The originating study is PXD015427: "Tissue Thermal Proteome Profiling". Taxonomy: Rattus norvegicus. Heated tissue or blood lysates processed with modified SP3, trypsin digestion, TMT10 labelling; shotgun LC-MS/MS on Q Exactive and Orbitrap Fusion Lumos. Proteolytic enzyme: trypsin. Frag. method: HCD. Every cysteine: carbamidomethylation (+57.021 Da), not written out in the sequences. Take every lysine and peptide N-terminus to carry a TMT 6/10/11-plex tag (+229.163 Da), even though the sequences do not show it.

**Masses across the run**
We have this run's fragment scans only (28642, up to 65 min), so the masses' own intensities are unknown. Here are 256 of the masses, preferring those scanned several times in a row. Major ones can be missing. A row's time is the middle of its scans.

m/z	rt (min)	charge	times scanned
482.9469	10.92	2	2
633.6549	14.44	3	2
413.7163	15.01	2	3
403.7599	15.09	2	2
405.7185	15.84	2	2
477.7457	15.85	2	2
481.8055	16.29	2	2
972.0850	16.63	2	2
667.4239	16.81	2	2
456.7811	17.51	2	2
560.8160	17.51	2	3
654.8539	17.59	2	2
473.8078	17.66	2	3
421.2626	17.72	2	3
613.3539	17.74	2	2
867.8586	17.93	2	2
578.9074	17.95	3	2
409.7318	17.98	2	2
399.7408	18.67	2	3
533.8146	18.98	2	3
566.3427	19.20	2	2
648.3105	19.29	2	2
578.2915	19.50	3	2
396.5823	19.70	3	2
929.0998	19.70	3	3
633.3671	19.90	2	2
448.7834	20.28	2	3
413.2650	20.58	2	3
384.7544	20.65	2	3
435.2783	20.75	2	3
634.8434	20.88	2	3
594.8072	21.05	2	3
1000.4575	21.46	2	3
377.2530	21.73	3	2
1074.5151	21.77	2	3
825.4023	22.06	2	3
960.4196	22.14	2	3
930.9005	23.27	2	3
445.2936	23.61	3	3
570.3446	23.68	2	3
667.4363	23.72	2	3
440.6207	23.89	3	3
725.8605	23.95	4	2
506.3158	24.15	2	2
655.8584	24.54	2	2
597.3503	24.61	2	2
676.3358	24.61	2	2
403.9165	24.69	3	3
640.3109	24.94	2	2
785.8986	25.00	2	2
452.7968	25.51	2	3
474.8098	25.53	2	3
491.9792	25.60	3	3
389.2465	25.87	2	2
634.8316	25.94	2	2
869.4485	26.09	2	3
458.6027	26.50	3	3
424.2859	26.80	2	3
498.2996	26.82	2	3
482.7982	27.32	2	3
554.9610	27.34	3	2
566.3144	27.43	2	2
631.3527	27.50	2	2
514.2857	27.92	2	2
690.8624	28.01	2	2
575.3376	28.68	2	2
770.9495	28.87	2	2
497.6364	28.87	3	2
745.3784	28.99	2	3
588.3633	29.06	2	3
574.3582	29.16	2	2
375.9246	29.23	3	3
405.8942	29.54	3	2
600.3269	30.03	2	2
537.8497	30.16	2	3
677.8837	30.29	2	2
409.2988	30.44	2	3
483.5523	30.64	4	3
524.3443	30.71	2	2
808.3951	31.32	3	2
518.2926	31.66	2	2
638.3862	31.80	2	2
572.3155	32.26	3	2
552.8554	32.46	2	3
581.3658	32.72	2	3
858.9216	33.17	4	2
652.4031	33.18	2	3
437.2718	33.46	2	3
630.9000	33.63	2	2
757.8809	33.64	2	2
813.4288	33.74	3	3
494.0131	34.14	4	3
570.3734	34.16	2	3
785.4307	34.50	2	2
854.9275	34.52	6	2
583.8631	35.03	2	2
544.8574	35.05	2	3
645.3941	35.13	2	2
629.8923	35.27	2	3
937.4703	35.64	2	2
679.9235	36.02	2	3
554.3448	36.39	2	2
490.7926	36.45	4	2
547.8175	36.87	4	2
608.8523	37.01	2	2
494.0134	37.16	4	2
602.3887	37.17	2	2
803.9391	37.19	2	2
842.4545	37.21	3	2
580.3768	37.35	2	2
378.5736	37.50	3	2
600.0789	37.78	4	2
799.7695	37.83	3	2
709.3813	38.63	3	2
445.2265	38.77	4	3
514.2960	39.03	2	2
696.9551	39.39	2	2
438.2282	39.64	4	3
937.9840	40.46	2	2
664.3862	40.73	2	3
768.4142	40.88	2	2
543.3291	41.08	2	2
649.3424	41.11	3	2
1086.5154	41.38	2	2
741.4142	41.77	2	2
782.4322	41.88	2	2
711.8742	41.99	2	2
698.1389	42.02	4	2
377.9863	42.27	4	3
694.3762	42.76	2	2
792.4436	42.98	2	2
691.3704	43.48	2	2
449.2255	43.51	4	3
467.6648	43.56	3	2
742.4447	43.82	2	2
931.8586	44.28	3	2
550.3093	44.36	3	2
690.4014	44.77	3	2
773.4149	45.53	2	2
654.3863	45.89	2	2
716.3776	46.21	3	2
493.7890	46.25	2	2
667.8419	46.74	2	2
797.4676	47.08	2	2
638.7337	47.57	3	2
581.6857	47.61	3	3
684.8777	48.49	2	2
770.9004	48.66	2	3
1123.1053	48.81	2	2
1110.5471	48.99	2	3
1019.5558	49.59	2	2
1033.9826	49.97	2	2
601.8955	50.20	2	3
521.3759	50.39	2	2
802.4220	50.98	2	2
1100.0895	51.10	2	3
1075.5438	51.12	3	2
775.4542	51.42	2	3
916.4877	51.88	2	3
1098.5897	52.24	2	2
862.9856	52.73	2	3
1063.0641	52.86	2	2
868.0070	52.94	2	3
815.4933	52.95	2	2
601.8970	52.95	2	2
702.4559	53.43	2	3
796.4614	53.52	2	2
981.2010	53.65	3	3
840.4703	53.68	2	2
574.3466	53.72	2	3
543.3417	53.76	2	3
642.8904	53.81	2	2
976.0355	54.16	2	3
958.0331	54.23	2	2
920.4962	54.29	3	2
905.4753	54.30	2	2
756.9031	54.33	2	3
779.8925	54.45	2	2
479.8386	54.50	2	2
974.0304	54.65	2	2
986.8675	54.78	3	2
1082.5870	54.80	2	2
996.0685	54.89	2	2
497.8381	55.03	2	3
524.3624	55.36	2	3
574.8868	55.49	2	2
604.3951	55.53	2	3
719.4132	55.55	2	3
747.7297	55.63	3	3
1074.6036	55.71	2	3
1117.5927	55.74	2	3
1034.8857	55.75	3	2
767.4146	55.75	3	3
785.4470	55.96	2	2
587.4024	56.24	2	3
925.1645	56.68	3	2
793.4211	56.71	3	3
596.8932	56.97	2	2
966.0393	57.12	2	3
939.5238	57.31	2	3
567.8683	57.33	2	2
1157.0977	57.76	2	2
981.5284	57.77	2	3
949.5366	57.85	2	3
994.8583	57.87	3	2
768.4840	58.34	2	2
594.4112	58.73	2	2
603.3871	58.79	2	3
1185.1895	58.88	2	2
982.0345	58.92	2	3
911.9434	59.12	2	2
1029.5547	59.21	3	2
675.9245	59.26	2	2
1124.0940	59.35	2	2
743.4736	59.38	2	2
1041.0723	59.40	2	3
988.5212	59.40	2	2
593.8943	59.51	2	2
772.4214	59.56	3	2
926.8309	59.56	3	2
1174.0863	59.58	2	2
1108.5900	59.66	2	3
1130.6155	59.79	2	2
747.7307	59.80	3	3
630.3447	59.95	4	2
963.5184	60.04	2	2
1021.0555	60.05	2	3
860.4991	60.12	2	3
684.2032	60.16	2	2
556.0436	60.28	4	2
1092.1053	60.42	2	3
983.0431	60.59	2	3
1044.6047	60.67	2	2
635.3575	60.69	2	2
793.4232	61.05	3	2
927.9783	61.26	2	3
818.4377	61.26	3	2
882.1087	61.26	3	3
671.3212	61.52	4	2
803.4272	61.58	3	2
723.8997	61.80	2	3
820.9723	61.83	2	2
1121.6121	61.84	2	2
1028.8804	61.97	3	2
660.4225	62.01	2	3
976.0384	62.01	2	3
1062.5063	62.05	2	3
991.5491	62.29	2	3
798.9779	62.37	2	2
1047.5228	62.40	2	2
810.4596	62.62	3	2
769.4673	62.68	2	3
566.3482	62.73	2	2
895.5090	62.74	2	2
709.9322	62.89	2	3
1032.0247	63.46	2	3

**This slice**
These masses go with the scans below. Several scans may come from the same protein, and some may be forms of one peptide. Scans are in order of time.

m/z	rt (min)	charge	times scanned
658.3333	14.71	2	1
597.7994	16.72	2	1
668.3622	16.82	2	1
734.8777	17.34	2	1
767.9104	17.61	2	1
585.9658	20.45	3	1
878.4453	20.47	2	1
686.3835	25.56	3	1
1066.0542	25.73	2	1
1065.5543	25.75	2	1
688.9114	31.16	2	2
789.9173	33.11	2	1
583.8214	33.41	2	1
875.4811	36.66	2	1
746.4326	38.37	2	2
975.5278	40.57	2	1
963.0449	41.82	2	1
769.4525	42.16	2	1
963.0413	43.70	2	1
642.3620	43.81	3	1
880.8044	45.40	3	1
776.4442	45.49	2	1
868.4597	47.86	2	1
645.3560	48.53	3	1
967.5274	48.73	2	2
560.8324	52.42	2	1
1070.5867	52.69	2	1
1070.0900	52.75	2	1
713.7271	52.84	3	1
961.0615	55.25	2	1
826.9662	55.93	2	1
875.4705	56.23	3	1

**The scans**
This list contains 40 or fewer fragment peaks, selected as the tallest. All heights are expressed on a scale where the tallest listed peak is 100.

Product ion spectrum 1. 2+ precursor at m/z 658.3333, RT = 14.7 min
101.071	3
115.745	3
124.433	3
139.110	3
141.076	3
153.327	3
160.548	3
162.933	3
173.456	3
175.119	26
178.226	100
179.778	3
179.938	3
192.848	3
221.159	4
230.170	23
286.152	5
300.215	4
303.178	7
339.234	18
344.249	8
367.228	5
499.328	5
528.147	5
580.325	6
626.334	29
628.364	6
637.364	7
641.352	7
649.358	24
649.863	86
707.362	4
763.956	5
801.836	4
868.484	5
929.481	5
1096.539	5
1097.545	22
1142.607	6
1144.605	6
Ion assignments: none
Possible identities: no reliable match

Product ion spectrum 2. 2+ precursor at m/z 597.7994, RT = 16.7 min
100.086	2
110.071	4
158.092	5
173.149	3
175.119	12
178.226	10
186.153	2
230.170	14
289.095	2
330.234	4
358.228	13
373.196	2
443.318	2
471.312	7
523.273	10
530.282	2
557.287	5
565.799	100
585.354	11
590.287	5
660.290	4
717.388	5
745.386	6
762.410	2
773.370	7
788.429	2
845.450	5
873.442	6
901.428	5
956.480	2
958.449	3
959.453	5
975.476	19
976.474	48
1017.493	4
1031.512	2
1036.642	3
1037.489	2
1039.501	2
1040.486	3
Ion assignments: 158.092 y1-NH3, 175.119 y1, 230.170 whole tag, 330.234 a1, 358.228 b1, 443.318 a2, 471.312 b2, 565.799 precursor-CH4SO^2+, 585.354 b3, 660.290 y5-CH4SO, 717.388 a4, 745.386 b4, 773.370 y6-CH4SO, 845.450 a5, 873.442 b5, 956.480 b6-CH4SO
Possible identities:
1. QINCQM[Oxidation]R | very high
Source protein: Tudor domain-containing protein 7 (Tdrd7, Q9R1R4)

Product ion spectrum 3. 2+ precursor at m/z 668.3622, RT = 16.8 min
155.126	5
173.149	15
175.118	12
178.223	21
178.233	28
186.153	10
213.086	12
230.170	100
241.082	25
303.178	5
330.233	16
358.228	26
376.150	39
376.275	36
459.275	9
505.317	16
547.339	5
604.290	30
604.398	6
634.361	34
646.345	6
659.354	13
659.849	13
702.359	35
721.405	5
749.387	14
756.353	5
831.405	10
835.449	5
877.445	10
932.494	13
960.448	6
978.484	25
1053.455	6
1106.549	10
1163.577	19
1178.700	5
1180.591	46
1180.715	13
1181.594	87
Ion assignments: 230.170 whole tag, 330.233 a1, 358.228 b1, 376.275 y1, 459.275 b2, 505.317 y2, 634.361 y3, 659.354 precursor-H2O^2+, 659.849 precursor-NH3^2+, 702.359 b4, 749.387 y4, 831.405 b5, 877.445 y5, 960.448 b6, 978.484 y6
Possible identities:
1. QTQDEEK | very high
Source protein: Arf-GAP with SH3 domain, ANK repeat and PH domain-containing protein 1 (Asap1, Q1AAU6)

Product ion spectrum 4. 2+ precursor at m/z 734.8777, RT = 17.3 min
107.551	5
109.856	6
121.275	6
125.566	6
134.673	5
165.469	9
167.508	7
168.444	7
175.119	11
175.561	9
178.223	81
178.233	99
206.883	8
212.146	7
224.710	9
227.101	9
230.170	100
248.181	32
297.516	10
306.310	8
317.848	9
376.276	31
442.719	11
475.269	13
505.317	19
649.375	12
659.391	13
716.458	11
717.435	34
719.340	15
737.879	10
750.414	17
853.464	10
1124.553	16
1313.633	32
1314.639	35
Ion assignments: 230.170 whole tag, 376.276 y1, 475.269 a3, 505.317 y2, 649.375 y4, 719.340 b5, 750.414 y5, 1124.553 y9
Possible identities:
1. DSASETGSEK | moderate
Source protein: Cylicin 2 (Cylc2, A0A8I6ABA0), if the peptide is right

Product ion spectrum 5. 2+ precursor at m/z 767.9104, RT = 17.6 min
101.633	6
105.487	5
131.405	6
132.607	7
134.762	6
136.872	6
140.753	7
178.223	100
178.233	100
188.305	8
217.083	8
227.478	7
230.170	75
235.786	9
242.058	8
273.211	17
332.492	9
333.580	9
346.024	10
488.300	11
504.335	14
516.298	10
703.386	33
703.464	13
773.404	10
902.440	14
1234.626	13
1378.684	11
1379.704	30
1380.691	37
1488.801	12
Ion assignments: 230.170 whole tag, 273.211 a1, 488.300 a4, 504.335 y2, 516.298 b4, 773.404 b6, 902.440 b7, 1234.626 y9
Possible identities:
1. ASGAEQEEQK | high
Source protein: GTPase IMAP family member 4 (Gimap4, Q8K3K9)

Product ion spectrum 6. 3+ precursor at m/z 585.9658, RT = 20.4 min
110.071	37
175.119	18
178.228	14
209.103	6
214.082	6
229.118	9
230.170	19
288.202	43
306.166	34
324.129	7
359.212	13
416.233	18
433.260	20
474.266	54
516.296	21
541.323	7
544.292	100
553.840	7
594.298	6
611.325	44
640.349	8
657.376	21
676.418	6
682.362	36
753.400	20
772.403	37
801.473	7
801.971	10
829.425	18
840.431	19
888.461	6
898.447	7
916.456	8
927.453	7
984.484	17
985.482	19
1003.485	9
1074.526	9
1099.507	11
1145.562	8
Ion assignments: 110.071 imm H, 175.119 y1, 209.103 AH internal, 229.118 LN[Deamidated] internal, 230.170 whole tag, 288.202 y2, 306.166 y5^2+, 324.129 HGE internal, 359.212 b1, 416.233 b2, 474.266 y4, 516.296 a3, 544.292 b3, 594.298 y5-NH3, 611.325 y5, 640.349 b4-NH3, 657.376 b4, 682.362 y6, 753.400 y7, 772.403 b5, 829.425 b6, 840.431 y8, 888.461 a7, 898.447 b7-H2O, 916.456 b7, 984.484 y10, 985.482 b8-H2O, 1003.485 b8, 1074.526 b9, 1099.507 y11, 1145.562 b10
Possible identities:
1. EGQLN[Deamidated]GSSAAHGEIR | very high
Source protein: Protein FAM118B (Fam118b, Q4QQT2)

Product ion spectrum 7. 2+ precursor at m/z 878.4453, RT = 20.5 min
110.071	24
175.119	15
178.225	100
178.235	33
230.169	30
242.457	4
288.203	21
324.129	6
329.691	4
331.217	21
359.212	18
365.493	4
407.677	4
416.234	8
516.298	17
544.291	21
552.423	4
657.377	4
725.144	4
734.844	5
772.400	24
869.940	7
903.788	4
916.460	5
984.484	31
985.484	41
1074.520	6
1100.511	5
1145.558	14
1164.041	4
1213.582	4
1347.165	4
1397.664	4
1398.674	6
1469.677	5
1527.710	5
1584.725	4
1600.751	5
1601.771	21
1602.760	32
The same neutral mass as scan 6, at another charge and at about the same time. The peaks in common include scan 6's b4, b5, b7, b9, b10, y1, y2 and y10.
Ion assignments: 110.071 imm H, 175.119 y1, 230.169 whole tag, 288.203 y2, 324.129 HGE internal, 331.217 a1, 359.212 b1, 416.234 b2, 516.298 a3, 544.291 b3, 657.377 b4, 734.844 b13^2+, 772.400 b5, 916.460 b7, 984.484 y10, 985.484 b8-H2O, 1074.520 b9, 1145.558 b10, 1397.664 y14, 1398.674 y14 M+1
Possible identities:
1. EGQLN[Deamidated]GSSAAHGEIR | very high
Source protein: Protein FAM118B (Fam118b, Q4QQT2)

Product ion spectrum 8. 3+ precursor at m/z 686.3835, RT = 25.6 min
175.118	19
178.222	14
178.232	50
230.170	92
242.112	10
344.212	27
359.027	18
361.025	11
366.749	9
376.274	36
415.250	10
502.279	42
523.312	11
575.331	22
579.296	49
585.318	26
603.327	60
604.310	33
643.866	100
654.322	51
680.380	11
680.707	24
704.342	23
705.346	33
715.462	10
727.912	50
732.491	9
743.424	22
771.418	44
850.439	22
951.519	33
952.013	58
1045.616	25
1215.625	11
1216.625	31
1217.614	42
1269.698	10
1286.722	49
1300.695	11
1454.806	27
Ion assignments: 230.170 whole tag, 242.112 PGS internal, 344.212 b1, 366.749 y4^2+, 376.274 y1, 415.250 b2, 502.279 b3, 523.312 y7^2+, 575.331 a4, 585.318 b4-H2O, 603.327 b4, 643.866 y10^2+, 680.380 precursor-H2O^3+, 680.707 precursor-NH3^3+, 715.462 y4-NH3, 727.912 y12^2+, 732.491 y4, 743.424 a6, 771.418 b6, 1045.616 y7, 1269.698 y10-NH3, 1286.722 y10, 1454.806 y12
Possible identities:
1. NASTPAPGSP[Oxidation]AESLRK | moderate
Source protein: Tudor domain-containing protein 7 (Tdrd7, Q9R1R4), if the peptide is right

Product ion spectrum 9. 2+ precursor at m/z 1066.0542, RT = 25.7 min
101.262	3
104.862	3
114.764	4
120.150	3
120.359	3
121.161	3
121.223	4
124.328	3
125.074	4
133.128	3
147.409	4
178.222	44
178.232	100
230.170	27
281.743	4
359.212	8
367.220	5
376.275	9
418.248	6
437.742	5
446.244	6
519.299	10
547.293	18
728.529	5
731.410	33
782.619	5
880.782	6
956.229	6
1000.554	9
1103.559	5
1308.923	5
Ion assignments: 230.170 whole tag, 359.212 b1, 376.275 y1, 418.248 a2, 446.244 b2, 519.299 a3, 547.293 b3, 731.410 y4, 1000.554 y7
Possible identities:
1. ESTPGTAEGAPATPEEK isolated at M+1 | high
Source protein: Small muscular protein (Smpx, Q925F0)

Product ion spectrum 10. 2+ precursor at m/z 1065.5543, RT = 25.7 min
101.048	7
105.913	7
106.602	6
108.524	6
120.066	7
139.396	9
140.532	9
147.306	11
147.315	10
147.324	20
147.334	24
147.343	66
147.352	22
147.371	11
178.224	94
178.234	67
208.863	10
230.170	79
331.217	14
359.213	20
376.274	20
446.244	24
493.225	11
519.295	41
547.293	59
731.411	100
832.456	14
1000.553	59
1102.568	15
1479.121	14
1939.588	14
Ion assignments: 230.170 whole tag, 331.217 a1, 359.213 b1, 376.274 y1, 446.244 b2, 519.295 a3, 547.293 b3, 731.411 y4, 832.456 y5, 1000.553 y7
Possible identities:
1. ESTPGTAEGAPATPEEK | high
Source protein: Small muscular protein (Smpx, Q925F0)

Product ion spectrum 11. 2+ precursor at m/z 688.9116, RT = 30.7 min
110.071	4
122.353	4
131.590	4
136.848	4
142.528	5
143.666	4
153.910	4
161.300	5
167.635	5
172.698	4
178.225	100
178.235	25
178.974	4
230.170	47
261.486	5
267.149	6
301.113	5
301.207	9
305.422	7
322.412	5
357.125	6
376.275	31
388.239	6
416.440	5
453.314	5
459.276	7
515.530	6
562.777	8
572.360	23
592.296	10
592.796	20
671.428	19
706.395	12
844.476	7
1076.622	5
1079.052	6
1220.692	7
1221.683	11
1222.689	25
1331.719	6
Ion assignments: 230.170 whole tag, 301.207 b1, 376.275 y1, 388.239 b2, 459.276 b3, 572.360 b4, 671.428 b5, 706.395 y4, 1076.622 y8
Possible identities:
1. ASALVSNEK | very high
Source protein: LETM1 domain containing 1 (Letmd1, B0K026)

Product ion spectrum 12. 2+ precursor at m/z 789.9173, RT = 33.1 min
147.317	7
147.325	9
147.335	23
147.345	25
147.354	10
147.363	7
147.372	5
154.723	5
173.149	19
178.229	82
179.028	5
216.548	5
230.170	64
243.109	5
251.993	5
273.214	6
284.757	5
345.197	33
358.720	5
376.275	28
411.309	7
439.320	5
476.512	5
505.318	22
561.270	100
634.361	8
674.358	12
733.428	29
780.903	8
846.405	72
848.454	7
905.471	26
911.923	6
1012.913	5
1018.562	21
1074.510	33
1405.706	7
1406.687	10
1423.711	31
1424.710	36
Ion assignments: 230.170 whole tag, 345.197 b1, 376.275 y1, 505.318 y2, 561.270 b3, 634.361 y3, 674.358 b4, 733.428 y4, 846.405 b6, 848.454 y5, 905.471 y6, 1018.562 y7, 1074.510 b8
Possible identities:
1. DTDLGDVEEK | very high
Source protein: Sec1 family domain containing 2 (Scfd2, Q5U2R9)

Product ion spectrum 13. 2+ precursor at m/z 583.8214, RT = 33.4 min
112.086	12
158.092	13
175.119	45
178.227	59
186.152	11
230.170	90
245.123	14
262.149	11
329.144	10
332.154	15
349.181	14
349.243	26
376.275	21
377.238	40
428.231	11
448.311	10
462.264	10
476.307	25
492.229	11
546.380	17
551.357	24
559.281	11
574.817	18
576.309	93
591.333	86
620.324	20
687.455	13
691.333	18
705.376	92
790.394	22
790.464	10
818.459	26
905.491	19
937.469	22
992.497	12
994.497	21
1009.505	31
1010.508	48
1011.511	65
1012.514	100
Ion assignments: 112.086 imm R-NH3, 158.092 y1-NH3, 175.119 y1, 230.170 whole tag, 245.123 y2-NH3, 262.149 y2, 329.144 VDN internal, 332.154 y3-NH3, 349.181 y3, 349.243 a1, 377.238 b1, 448.311 a2, 462.264 y4, 476.307 b2, 559.281 y5-NH3, 574.817 precursor-H2O^2+, 576.309 y5, 591.333 b3, 691.333 y6, 705.376 b4, 790.464 a5, 818.459 b5, 905.491 b6
Possible identities:
1. FVDNISSR | very high
Source protein: Small ribosomal subunit protein mS27 (Mrps27, D4A3E8)

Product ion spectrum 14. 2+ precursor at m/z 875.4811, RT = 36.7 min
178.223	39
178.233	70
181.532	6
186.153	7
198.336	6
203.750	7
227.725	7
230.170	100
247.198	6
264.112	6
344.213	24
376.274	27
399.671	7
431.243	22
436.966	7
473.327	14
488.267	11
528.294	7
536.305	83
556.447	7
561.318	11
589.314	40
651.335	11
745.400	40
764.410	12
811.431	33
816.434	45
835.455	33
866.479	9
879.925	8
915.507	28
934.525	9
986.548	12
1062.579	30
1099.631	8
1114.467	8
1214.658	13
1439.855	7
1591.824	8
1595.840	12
Ion assignments: 230.170 whole tag, 344.213 b1, 376.274 y1, 431.243 b2, 488.267 b3, 536.305 y2, 561.318 a4, 589.314 b4, 651.335 y3, 745.400 b6, 764.410 y4, 816.434 b7, 835.455 y5, 866.479 precursor-H2O^2+, 915.507 b8, 934.525 y6, 986.548 b9, 1062.579 y8, 1099.631 b10, 1214.658 b11
Possible identities:
1. NSGTVGAVALDCK | very high
Source protein: Isoaspartyl peptidase/L-asparaginase (Asrgl1, Q8VI04)

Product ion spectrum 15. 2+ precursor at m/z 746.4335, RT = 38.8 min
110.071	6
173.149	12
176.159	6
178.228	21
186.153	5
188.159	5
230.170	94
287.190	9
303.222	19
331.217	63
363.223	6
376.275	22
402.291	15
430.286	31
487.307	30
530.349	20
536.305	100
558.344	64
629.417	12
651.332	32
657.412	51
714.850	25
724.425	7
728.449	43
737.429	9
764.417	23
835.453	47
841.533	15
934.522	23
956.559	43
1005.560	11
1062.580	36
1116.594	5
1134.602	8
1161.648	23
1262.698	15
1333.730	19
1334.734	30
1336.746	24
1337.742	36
Against scan 14, this peptide measures about 258.10 Da lighter. Recurring here: scan 14's y1, y2, y3, y4, y5, y6 and y8. Moved by the same mass: that scan's b4 to 331.217 (b1 here), b6 to 487.307 (b3 here), b7 to 558.344 (b4 here), b8 to 657.412 (b5 here), b9 to 728.449 (b6 here).
Ion assignments: 230.170 whole tag, 303.222 a1, 331.217 b1, 376.275 y1, 402.291 a2, 430.286 b2, 487.307 b3, 530.349 a4, 536.305 y2, 558.344 b4, 629.417 a5, 651.332 y3, 657.412 b5, 728.449 b6, 737.429 precursor-H2O^2+, 764.417 y4, 835.453 y5, 841.533 b7, 934.522 y6, 956.559 b8, 1005.560 y7, 1062.580 y8, 1116.594 b9, 1161.648 y9
Possible identities:
1. TVGAVALDCK | very high
Source protein: Isoaspartyl peptidase/L-asparaginase (Asrgl1, Q8VI04)

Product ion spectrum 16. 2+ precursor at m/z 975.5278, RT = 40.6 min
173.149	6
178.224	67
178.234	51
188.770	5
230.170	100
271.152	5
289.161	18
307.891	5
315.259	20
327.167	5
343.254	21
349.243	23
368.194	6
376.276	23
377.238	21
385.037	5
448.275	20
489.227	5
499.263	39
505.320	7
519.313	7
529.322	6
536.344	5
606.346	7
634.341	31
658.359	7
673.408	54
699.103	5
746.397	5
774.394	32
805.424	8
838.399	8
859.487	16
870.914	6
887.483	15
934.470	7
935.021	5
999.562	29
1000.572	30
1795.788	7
Ion assignments: 230.170 whole tag, 327.167 PQT internal, 349.243 a1, 376.276 y1, 377.238 b1, 448.275 b2, 505.320 y2, 519.313 b3, 606.346 a4, 634.341 b4, 673.408 y4, 774.394 b6-CH4SO, 838.399 b6, 887.483 b7-CH4SO, 999.562 y7, 1000.572 y7 M+1
Possible identities:
1. FAADM[Oxidation]GIPQTPAEK | very high
Source protein: Isoaspartyl peptidase/L-asparaginase (Asrgl1, Q8VI04)

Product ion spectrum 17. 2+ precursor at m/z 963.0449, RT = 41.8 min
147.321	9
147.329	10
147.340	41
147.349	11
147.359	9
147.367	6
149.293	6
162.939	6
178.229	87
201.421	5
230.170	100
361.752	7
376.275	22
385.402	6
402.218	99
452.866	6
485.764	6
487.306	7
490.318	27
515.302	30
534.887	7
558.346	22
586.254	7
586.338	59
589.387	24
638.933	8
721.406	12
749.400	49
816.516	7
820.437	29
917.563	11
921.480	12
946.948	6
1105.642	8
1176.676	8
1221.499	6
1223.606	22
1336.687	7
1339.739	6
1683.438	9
Ion assignments: 230.170 whole tag, 376.275 y1, 402.218 b2, 487.306 a3, 490.318 y2, 515.302 b3, 558.346 a4, 586.338 b4, 589.387 y3, 721.406 a5, 749.400 b5, 816.516 y6, 820.437 b6, 917.563 y7, 921.480 b7, 1105.642 y9, 1176.676 y10, 1223.606 b11, 1336.687 b12, 1339.739 y11
Possible identities:
1. GN[Deamidated]LAYATSTGGIVNK | very high
Source protein: Isoaspartyl peptidase/L-asparaginase (Asrgl1, Q8VI04)

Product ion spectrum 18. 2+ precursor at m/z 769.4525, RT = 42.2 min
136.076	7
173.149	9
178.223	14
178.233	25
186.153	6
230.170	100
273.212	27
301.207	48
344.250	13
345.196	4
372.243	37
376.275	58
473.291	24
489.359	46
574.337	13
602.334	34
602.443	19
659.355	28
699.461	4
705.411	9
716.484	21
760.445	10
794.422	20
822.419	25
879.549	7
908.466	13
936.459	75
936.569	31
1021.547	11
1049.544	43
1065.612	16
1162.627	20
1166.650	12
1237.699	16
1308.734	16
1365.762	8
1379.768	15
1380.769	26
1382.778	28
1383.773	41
Ion assignments: 136.076 imm Y, 230.170 whole tag, 273.212 a1, 301.207 b1, 344.250 a2, 372.243 b2, 376.275 y1, 473.291 b3, 489.359 y2, 574.337 a4, 602.334 b4, 602.443 y3, 659.355 b5, 699.461 y4-NH3, 716.484 y4, 760.445 precursor-H2O^2+, 794.422 a6, 822.419 b6, 879.549 y5, 908.466 a7, 936.459 b7, 936.569 y6, 1021.547 a8, 1049.544 b8, 1065.612 y7, 1162.627 b9, 1166.650 y8, 1237.699 y9
Possible identities:
1. AATEGYNILK | very high
Source protein: Isoaspartyl peptidase/L-asparaginase (Asrgl1, Q8VI04)

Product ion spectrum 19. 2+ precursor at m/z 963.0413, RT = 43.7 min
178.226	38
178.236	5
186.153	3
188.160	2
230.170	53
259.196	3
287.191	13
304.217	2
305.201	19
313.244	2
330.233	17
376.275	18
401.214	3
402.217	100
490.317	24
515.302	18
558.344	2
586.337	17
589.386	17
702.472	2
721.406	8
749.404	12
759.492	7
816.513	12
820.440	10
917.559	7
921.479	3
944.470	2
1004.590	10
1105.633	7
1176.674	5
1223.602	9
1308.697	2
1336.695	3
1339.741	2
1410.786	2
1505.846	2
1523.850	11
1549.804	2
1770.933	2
Same precursor as scan 17, but 2 min later. Shared peaks include scan 17's y1, y2, y3, y6, y7, y9, y10 and y11.
Ion assignments: 230.170 whole tag, 259.196 a1, 287.191 b1, 376.275 y1, 402.217 b2, 490.317 y2, 515.302 b3, 558.344 a4, 586.337 b4, 589.386 y3, 702.472 y4, 721.406 a5, 749.404 b5, 759.492 y5, 816.513 y6, 820.440 b6, 917.559 y7, 921.479 b7, 1004.590 y8, 1105.633 y9, 1176.674 y10, 1223.602 b11, 1308.697 a12, 1336.695 b12, 1339.741 y11, 1410.786 y12, 1505.846 y13-H2O, 1523.850 y13, 1549.804 b14
Possible identities:
1. GN[Deamidated]LAYATSTGGIVNK | very high
Source protein: Isoaspartyl peptidase/L-asparaginase (Asrgl1, Q8VI04)

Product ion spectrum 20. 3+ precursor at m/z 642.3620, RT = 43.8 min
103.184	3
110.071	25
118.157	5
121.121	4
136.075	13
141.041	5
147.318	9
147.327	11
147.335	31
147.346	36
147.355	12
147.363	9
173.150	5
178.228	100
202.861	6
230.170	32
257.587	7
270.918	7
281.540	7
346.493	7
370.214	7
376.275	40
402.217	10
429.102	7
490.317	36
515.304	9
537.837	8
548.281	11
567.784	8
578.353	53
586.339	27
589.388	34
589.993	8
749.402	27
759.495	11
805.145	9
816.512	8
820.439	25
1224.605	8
The same neutral mass as scan 19, at another charge and at about the same time. Shared peaks include scan 19's b4, b5, b6, y1, y2, y3, y5 and y6.
Ion assignments: 136.075 imm Y, 230.170 whole tag, 376.275 y1, 402.217 b2, 490.317 y2, 515.304 b3, 586.339 b4, 589.388 y3, 749.402 b5, 759.495 y5, 816.512 y6, 820.439 b6
Possible identities:
1. GN[Deamidated]LAYATSTGGIVNK | very high
Source protein: Isoaspartyl peptidase/L-asparaginase (Asrgl1, Q8VI04)

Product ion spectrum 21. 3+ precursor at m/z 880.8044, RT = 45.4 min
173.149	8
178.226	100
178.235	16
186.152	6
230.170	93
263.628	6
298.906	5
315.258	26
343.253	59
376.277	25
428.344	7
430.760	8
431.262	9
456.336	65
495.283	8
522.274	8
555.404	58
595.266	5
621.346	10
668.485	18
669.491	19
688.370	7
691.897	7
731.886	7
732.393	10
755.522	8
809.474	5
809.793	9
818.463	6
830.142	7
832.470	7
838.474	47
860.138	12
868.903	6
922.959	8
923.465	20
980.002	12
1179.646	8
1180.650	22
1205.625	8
Ion assignments: 230.170 whole tag, 315.258 a1, 343.253 b1, 376.277 y1, 428.344 a2, 430.760 y5^2+, 456.336 b2, 495.283 y6^2+, 555.404 b3, 668.485 b4, 688.370 y10^2+, 731.886 y11^2+, 732.393 y11^2+ M+1, 755.522 b5, 1205.625 y8
Possible identities:
1. LIVISM[Oxidation]M[Oxidation]ESGLSEEEAQRK | very high
Source protein: Malic enzyme (Me2, A0A0G2K502)

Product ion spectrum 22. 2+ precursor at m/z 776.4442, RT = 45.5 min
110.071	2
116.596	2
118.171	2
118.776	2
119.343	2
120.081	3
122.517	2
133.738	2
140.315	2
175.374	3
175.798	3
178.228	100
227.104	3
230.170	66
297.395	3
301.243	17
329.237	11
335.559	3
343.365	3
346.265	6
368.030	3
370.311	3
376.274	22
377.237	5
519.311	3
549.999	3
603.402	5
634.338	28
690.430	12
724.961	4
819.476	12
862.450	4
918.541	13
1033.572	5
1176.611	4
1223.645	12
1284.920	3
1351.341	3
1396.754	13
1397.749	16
Ion assignments: 230.170 whole tag, 301.243 a1, 329.237 b1, 376.274 y1, 519.311 b2, 603.402 y4, 634.338 b3, 690.430 y5, 819.476 y6, 862.450 b5, 918.541 y7, 1033.572 y8, 1176.611 b9, 1223.645 y9
Possible identities:
1. VW[Trp->Kynurenin]DVESGGLK | high
Source protein: Ribosome biogenesis protein WDR12 (Wdr12, P61480)

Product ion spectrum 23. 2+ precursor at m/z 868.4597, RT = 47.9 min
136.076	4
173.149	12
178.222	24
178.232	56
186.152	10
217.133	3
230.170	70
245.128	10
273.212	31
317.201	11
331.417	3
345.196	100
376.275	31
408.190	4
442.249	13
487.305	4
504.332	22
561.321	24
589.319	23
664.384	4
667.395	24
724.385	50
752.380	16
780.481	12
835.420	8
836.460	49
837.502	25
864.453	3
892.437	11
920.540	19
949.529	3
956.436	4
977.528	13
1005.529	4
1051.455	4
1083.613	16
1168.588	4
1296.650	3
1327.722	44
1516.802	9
Ion assignments: 136.076 imm Y, 217.133 PF-CO internal, 230.170 whole tag, 245.128 PF internal, 317.201 a1, 345.196 b1, 376.275 y1, 408.190 PFY internal, 442.249 b2, 487.305 y2-NH3, 504.332 y2, 561.321 a3, 589.319 b3, 667.395 y3, 724.385 a4, 752.380 b4, 780.481 y4, 835.420 b5-CH4SO, 836.460 precursor-CH4SO^2+, 837.502 y5, 892.437 b6-CH4SO, 920.540 y6-CH4SO, 956.436 b6, 1168.588 b8-CH4SO, 1296.650 b9-CH4SO, 1327.722 y9-CH4SO
Possible identities:
1. DPFYM[Oxidation]GLYQK | very high
Source protein: Malic enzyme (Me2, A0A0G2K502)

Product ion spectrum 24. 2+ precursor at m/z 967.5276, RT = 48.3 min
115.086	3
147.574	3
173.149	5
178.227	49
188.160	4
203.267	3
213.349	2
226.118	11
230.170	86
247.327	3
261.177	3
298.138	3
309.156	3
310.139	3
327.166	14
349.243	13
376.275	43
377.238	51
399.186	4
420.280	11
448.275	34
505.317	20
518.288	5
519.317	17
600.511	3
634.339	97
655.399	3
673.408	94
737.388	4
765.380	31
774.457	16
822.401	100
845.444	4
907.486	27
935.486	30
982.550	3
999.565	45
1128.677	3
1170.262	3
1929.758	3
Relative to scan 16, the neutral mass is about 16.00 Da lighter. The peaks in common include that scan's b1, b2, b3, b4, y1, y2, y4 and y7. Moved by the same mass: that scan's b6 to 822.401.
Ion assignments: 226.118 PQ internal, 230.170 whole tag, 298.138 PAE internal, 309.156 PQT-H2O internal, 327.166 PQT internal, 349.243 a1, 376.275 y1, 377.238 b1, 399.186 TPAE internal, 420.280 a2, 448.275 b2, 505.317 y2, 519.317 b3, 634.339 b4, 655.399 y4-H2O, 673.408 y4, 737.388 a5, 765.380 b5, 774.457 y5, 822.401 b6, 907.486 a7, 935.486 b7, 999.565 y7
Possible identities:
1. FAADMGIPQTPAEK | very high
Source protein: Isoaspartyl peptidase/L-asparaginase (Asrgl1, Q8VI04)

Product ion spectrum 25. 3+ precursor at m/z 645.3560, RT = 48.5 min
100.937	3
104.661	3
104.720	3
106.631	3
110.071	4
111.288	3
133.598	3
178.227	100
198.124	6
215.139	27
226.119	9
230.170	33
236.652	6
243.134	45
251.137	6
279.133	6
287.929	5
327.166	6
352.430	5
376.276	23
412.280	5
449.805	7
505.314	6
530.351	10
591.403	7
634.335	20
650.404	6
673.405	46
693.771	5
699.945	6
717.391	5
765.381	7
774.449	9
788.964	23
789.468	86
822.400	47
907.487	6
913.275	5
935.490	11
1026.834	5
Same neutral mass as scan 24, in a different charge state and at about the same time. Recurring here: that scan's b4, b5, b6, b7, y1, y2, y4 and y5.
Ion assignments: 230.170 whole tag, 327.166 PQT internal, 376.276 y1, 505.314 y2, 634.335 b4, 673.405 y4, 765.381 b5, 774.449 y5, 822.400 b6, 907.487 a7, 935.490 b7
Possible identities:
1. FAADMGIPQTPAEK | very high
Source protein: Isoaspartyl peptidase/L-asparaginase (Asrgl1, Q8VI04)

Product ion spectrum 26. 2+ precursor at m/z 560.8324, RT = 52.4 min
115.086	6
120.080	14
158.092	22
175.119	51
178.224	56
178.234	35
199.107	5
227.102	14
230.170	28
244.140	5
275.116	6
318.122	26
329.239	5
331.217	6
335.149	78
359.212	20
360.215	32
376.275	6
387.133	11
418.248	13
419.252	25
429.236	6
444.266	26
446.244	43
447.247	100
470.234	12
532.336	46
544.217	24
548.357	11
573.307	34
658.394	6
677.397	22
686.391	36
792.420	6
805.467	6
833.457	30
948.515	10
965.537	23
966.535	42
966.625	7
Ion assignments: 120.080 imm F, 158.092 y1-NH3, 175.119 y1, 230.170 whole tag, 329.239 b1, 418.248 y3-NH3, 444.266 b2, 548.357 y4, 573.307 b3, 658.394 a4, 677.397 y5, 686.391 b4, 792.420 y6, 805.467 a5, 833.457 b5
Possible identities:
1. VDELFLR | very high
Source protein: Protein phosphatase 2, regulatory subunit B'', beta (Ppp2r3b, M0R7K2)

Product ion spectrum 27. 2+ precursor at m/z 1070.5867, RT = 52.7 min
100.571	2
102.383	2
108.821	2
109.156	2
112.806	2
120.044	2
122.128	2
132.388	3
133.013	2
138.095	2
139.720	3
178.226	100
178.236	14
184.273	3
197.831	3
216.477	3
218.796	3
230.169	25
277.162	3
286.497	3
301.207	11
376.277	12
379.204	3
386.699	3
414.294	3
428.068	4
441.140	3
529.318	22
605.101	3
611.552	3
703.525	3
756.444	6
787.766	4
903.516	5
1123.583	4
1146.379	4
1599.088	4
Ion assignments: 230.169 whole tag, 301.207 b1, 376.277 y1, 414.294 b2, 529.318 b3, 756.444 b5, 903.516 b6, 1123.583 y9
Possible identities:
1. ALDVQFLDSGNSTSVK isolated at M+1 | high
Source protein: Tudor domain-containing protein 7 (Tdrd7, Q9R1R4)

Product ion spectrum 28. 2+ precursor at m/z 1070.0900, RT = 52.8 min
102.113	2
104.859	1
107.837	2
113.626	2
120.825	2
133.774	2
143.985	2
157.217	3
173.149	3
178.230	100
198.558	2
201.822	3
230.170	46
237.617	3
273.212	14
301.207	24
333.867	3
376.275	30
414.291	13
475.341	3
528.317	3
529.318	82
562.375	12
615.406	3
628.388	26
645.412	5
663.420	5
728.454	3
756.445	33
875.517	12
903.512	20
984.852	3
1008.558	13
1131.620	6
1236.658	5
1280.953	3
Ion assignments: 230.170 whole tag, 273.212 a1, 301.207 b1, 376.275 y1, 414.291 b2, 475.341 y2, 529.318 b3, 562.375 y3, 628.388 b4, 645.412 y4-H2O, 663.420 y4, 728.454 a5, 756.445 b5, 875.517 a6, 903.512 b6, 1008.558 y8, 1131.620 b8, 1236.658 y10
Possible identities:
1. ALDVQFLDSGNSTSVK | very high
Source protein: Tudor domain-containing protein 7 (Tdrd7, Q9R1R4)

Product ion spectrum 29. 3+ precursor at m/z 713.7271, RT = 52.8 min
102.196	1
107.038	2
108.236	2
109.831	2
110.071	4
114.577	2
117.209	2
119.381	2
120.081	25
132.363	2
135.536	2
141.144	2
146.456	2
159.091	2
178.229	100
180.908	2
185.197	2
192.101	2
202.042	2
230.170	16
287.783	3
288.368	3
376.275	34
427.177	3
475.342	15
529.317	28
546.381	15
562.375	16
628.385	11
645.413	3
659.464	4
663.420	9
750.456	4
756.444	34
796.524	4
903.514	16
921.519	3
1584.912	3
Same neutral mass as scan 28, at another charge and at about the same time. Shared peaks include scan 28's b3, b4, b5, b6, y1, y2, y3 and y4.
Ion assignments: 120.081 imm F, 230.170 whole tag, 376.275 y1, 475.342 y2, 529.317 b3, 562.375 y3, 628.385 b4, 645.413 y4-H2O, 663.420 y4, 750.456 y5, 756.444 b5, 903.514 b6, 921.519 y7
Possible identities:
1. ALDVQFLDSGNSTSVK | very high
Source protein: Tudor domain-containing protein 7 (Tdrd7, Q9R1R4)

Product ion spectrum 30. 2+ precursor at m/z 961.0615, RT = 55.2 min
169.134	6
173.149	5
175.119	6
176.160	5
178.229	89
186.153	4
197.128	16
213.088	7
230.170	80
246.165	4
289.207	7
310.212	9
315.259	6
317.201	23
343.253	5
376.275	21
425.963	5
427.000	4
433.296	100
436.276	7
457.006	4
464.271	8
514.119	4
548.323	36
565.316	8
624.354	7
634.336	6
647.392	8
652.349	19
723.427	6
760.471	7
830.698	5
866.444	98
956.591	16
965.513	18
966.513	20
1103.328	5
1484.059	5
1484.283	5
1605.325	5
Ion assignments: 169.134 VP-CO internal, 197.128 VP internal, 230.170 whole tag, 289.207 a1, 310.212 PVI internal, 317.201 b1, 376.275 y1, 433.296 y2, 436.276 a2, 464.271 b2, 548.323 y3, 565.316 b3, 624.354 a4, 634.336 b4-H2O, 647.392 y4, 652.349 b4, 760.471 y5, 866.444 b6, 956.591 y7, 965.513 b7, 966.513 b7 M+1
Possible identities:
1. SFTSVDVPVIVN[Deamidated]GK | high
Source protein: Gamma-adducin (Add3, Q62847)

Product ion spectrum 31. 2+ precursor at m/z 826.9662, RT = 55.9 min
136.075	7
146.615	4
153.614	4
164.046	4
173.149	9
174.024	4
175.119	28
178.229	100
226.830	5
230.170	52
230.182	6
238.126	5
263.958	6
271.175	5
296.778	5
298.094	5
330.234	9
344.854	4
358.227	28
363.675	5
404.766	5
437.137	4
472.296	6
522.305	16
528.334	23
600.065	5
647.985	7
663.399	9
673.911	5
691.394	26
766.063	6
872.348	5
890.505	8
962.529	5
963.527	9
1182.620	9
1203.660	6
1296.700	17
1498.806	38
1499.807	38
Ion assignments: 136.075 imm Y, 175.119 y1, 230.170 whole tag, 271.175 y2-NH3, 330.234 a1, 358.227 b1, 522.305 y4, 528.334 b3, 663.399 a4, 691.394 b4, 962.529 y8, 1182.620 y10
Possible identities:
1. QLGYPTLEAYLR | very high
Source protein: Tudor domain-containing protein 7 (Tdrd7, Q9R1R4)

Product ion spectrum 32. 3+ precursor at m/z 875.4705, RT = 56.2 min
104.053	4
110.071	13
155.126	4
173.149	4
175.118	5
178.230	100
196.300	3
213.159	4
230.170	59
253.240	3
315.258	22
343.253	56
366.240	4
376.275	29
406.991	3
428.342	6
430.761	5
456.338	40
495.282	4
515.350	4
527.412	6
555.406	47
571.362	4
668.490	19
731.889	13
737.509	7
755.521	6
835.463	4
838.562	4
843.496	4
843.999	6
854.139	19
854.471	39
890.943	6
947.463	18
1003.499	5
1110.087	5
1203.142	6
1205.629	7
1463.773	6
Against scan 21, the neutral mass is about 16.00 Da lighter. The peaks in common include scan 21's b3, b4, b5, y1, y5^2+, y6^2+, y8 and y11^2+.
Ion assignments: 104.053 imm M, 213.159 IV internal, 230.170 whole tag, 315.258 a1, 343.253 b1, 366.240 y4^2+, 376.275 y1, 428.342 a2, 430.761 y5^2+, 456.338 b2, 495.282 y6^2+, 515.350 y2-NH3, 527.412 a3, 555.406 b3, 668.490 b4, 731.889 y11^2+, 737.509 b5-H2O, 755.521 b5, 838.562 b6-CH4SO, 843.496 y5-NH3, 854.139 precursor-CH4SO^3+, 854.471 precursor-CH4SO^3+ M+1, 1205.629 y8
Possible identities:
1. LIVISM[Oxidation]MESGLSEEEAQRK | moderate
2. LIVISMM[Oxidation]ESGLSEEEAQRK | very low
Source protein: Malic enzyme (Me2, A0A0G2K502)

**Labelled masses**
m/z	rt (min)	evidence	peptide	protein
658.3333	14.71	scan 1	unknown	-
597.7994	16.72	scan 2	QINCQM[Oxidation]R	Tdrd7
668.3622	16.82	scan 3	QTQDEEK	Asap1
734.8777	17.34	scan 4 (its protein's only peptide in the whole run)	DSASETGSEK (uncertain)	Cylc2, if the peptide is right (rests on one peptide)
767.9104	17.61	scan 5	ASGAEQEEQK	Gimap4
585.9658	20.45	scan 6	EGQLN[Deamidated]GSSAAHGEIR	Fam118b
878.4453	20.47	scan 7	EGQLN[Deamidated]GSSAAHGEIR	Fam118b
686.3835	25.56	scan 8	NASTPAPGSP[Oxidation]AESLRK (uncertain)	Tdrd7, if the peptide is right
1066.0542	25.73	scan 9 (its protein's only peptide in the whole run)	ESTPGTAEGAPATPEEK isolated at M+1	Smpx (rests on one peptide)
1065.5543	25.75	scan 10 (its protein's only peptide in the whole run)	ESTPGTAEGAPATPEEK	Smpx (rests on one peptide)
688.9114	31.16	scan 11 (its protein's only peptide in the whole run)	ASALVSNEK	Letmd1 (rests on one peptide)
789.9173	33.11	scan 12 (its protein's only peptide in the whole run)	DTDLGDVEEK	Scfd2 (rests on one peptide)
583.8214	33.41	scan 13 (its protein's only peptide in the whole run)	FVDNISSR	Mrps27 (rests on one peptide)
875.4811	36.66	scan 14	NSGTVGAVALDCK	Asrgl1
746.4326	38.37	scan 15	TVGAVALDCK	Asrgl1
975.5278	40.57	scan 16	FAADM[Oxidation]GIPQTPAEK	Asrgl1
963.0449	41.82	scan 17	GN[Deamidated]LAYATSTGGIVNK	Asrgl1
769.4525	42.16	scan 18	AATEGYNILK	Asrgl1
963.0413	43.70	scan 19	GN[Deamidated]LAYATSTGGIVNK	Asrgl1
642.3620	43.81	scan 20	GN[Deamidated]LAYATSTGGIVNK	Asrgl1
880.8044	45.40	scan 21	LIVISM[Oxidation]M[Oxidation]ESGLSEEEAQRK	Me2
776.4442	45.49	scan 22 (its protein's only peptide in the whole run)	VW[Trp->Kynurenin]DVESGGLK	Wdr12 (rests on one peptide)
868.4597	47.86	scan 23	DPFYM[Oxidation]GLYQK	Me2
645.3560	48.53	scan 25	FAADMGIPQTPAEK	Asrgl1
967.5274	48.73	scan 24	FAADMGIPQTPAEK	Asrgl1
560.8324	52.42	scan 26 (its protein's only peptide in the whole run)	VDELFLR	Ppp2r3b (rests on one peptide)
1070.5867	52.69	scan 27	ALDVQFLDSGNSTSVK isolated at M+1	Tdrd7
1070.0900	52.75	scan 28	ALDVQFLDSGNSTSVK	Tdrd7
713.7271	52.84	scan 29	ALDVQFLDSGNSTSVK	Tdrd7
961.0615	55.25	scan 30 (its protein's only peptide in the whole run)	SFTSVDVPVIVN[Deamidated]GK	Add3 (rests on one peptide)
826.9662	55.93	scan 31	QLGYPTLEAYLR	Tdrd7
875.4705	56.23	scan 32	LIVISM[Oxidation]MESGLSEEEAQRK (site uncertain)	Me2

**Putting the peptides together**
- Scans 2, 27, 28, 29 and 31: 3 peptides of Tudor domain-containing protein 7 (Tdrd7, Q9R1R4). These scans cover residues 43-54, 100-106 and 746-761 of its 1113 residues. Scan 8 may belong here too.
- Scans 14, 15, 16, 17, 18, 19, 20, 24 and 25: 5 peptides of Isoaspartyl peptidase/L-asparaginase (Asrgl1, Q8VI04). These scans cover residues 53-62, 148-161 and 188-215 of its 333 residues.
- Scans 21, 23 and 32: 2 peptides of Malic enzyme (Me2, A0A0G2K502). These scans cover residues 229-238 and 336-354 of its 598 residues.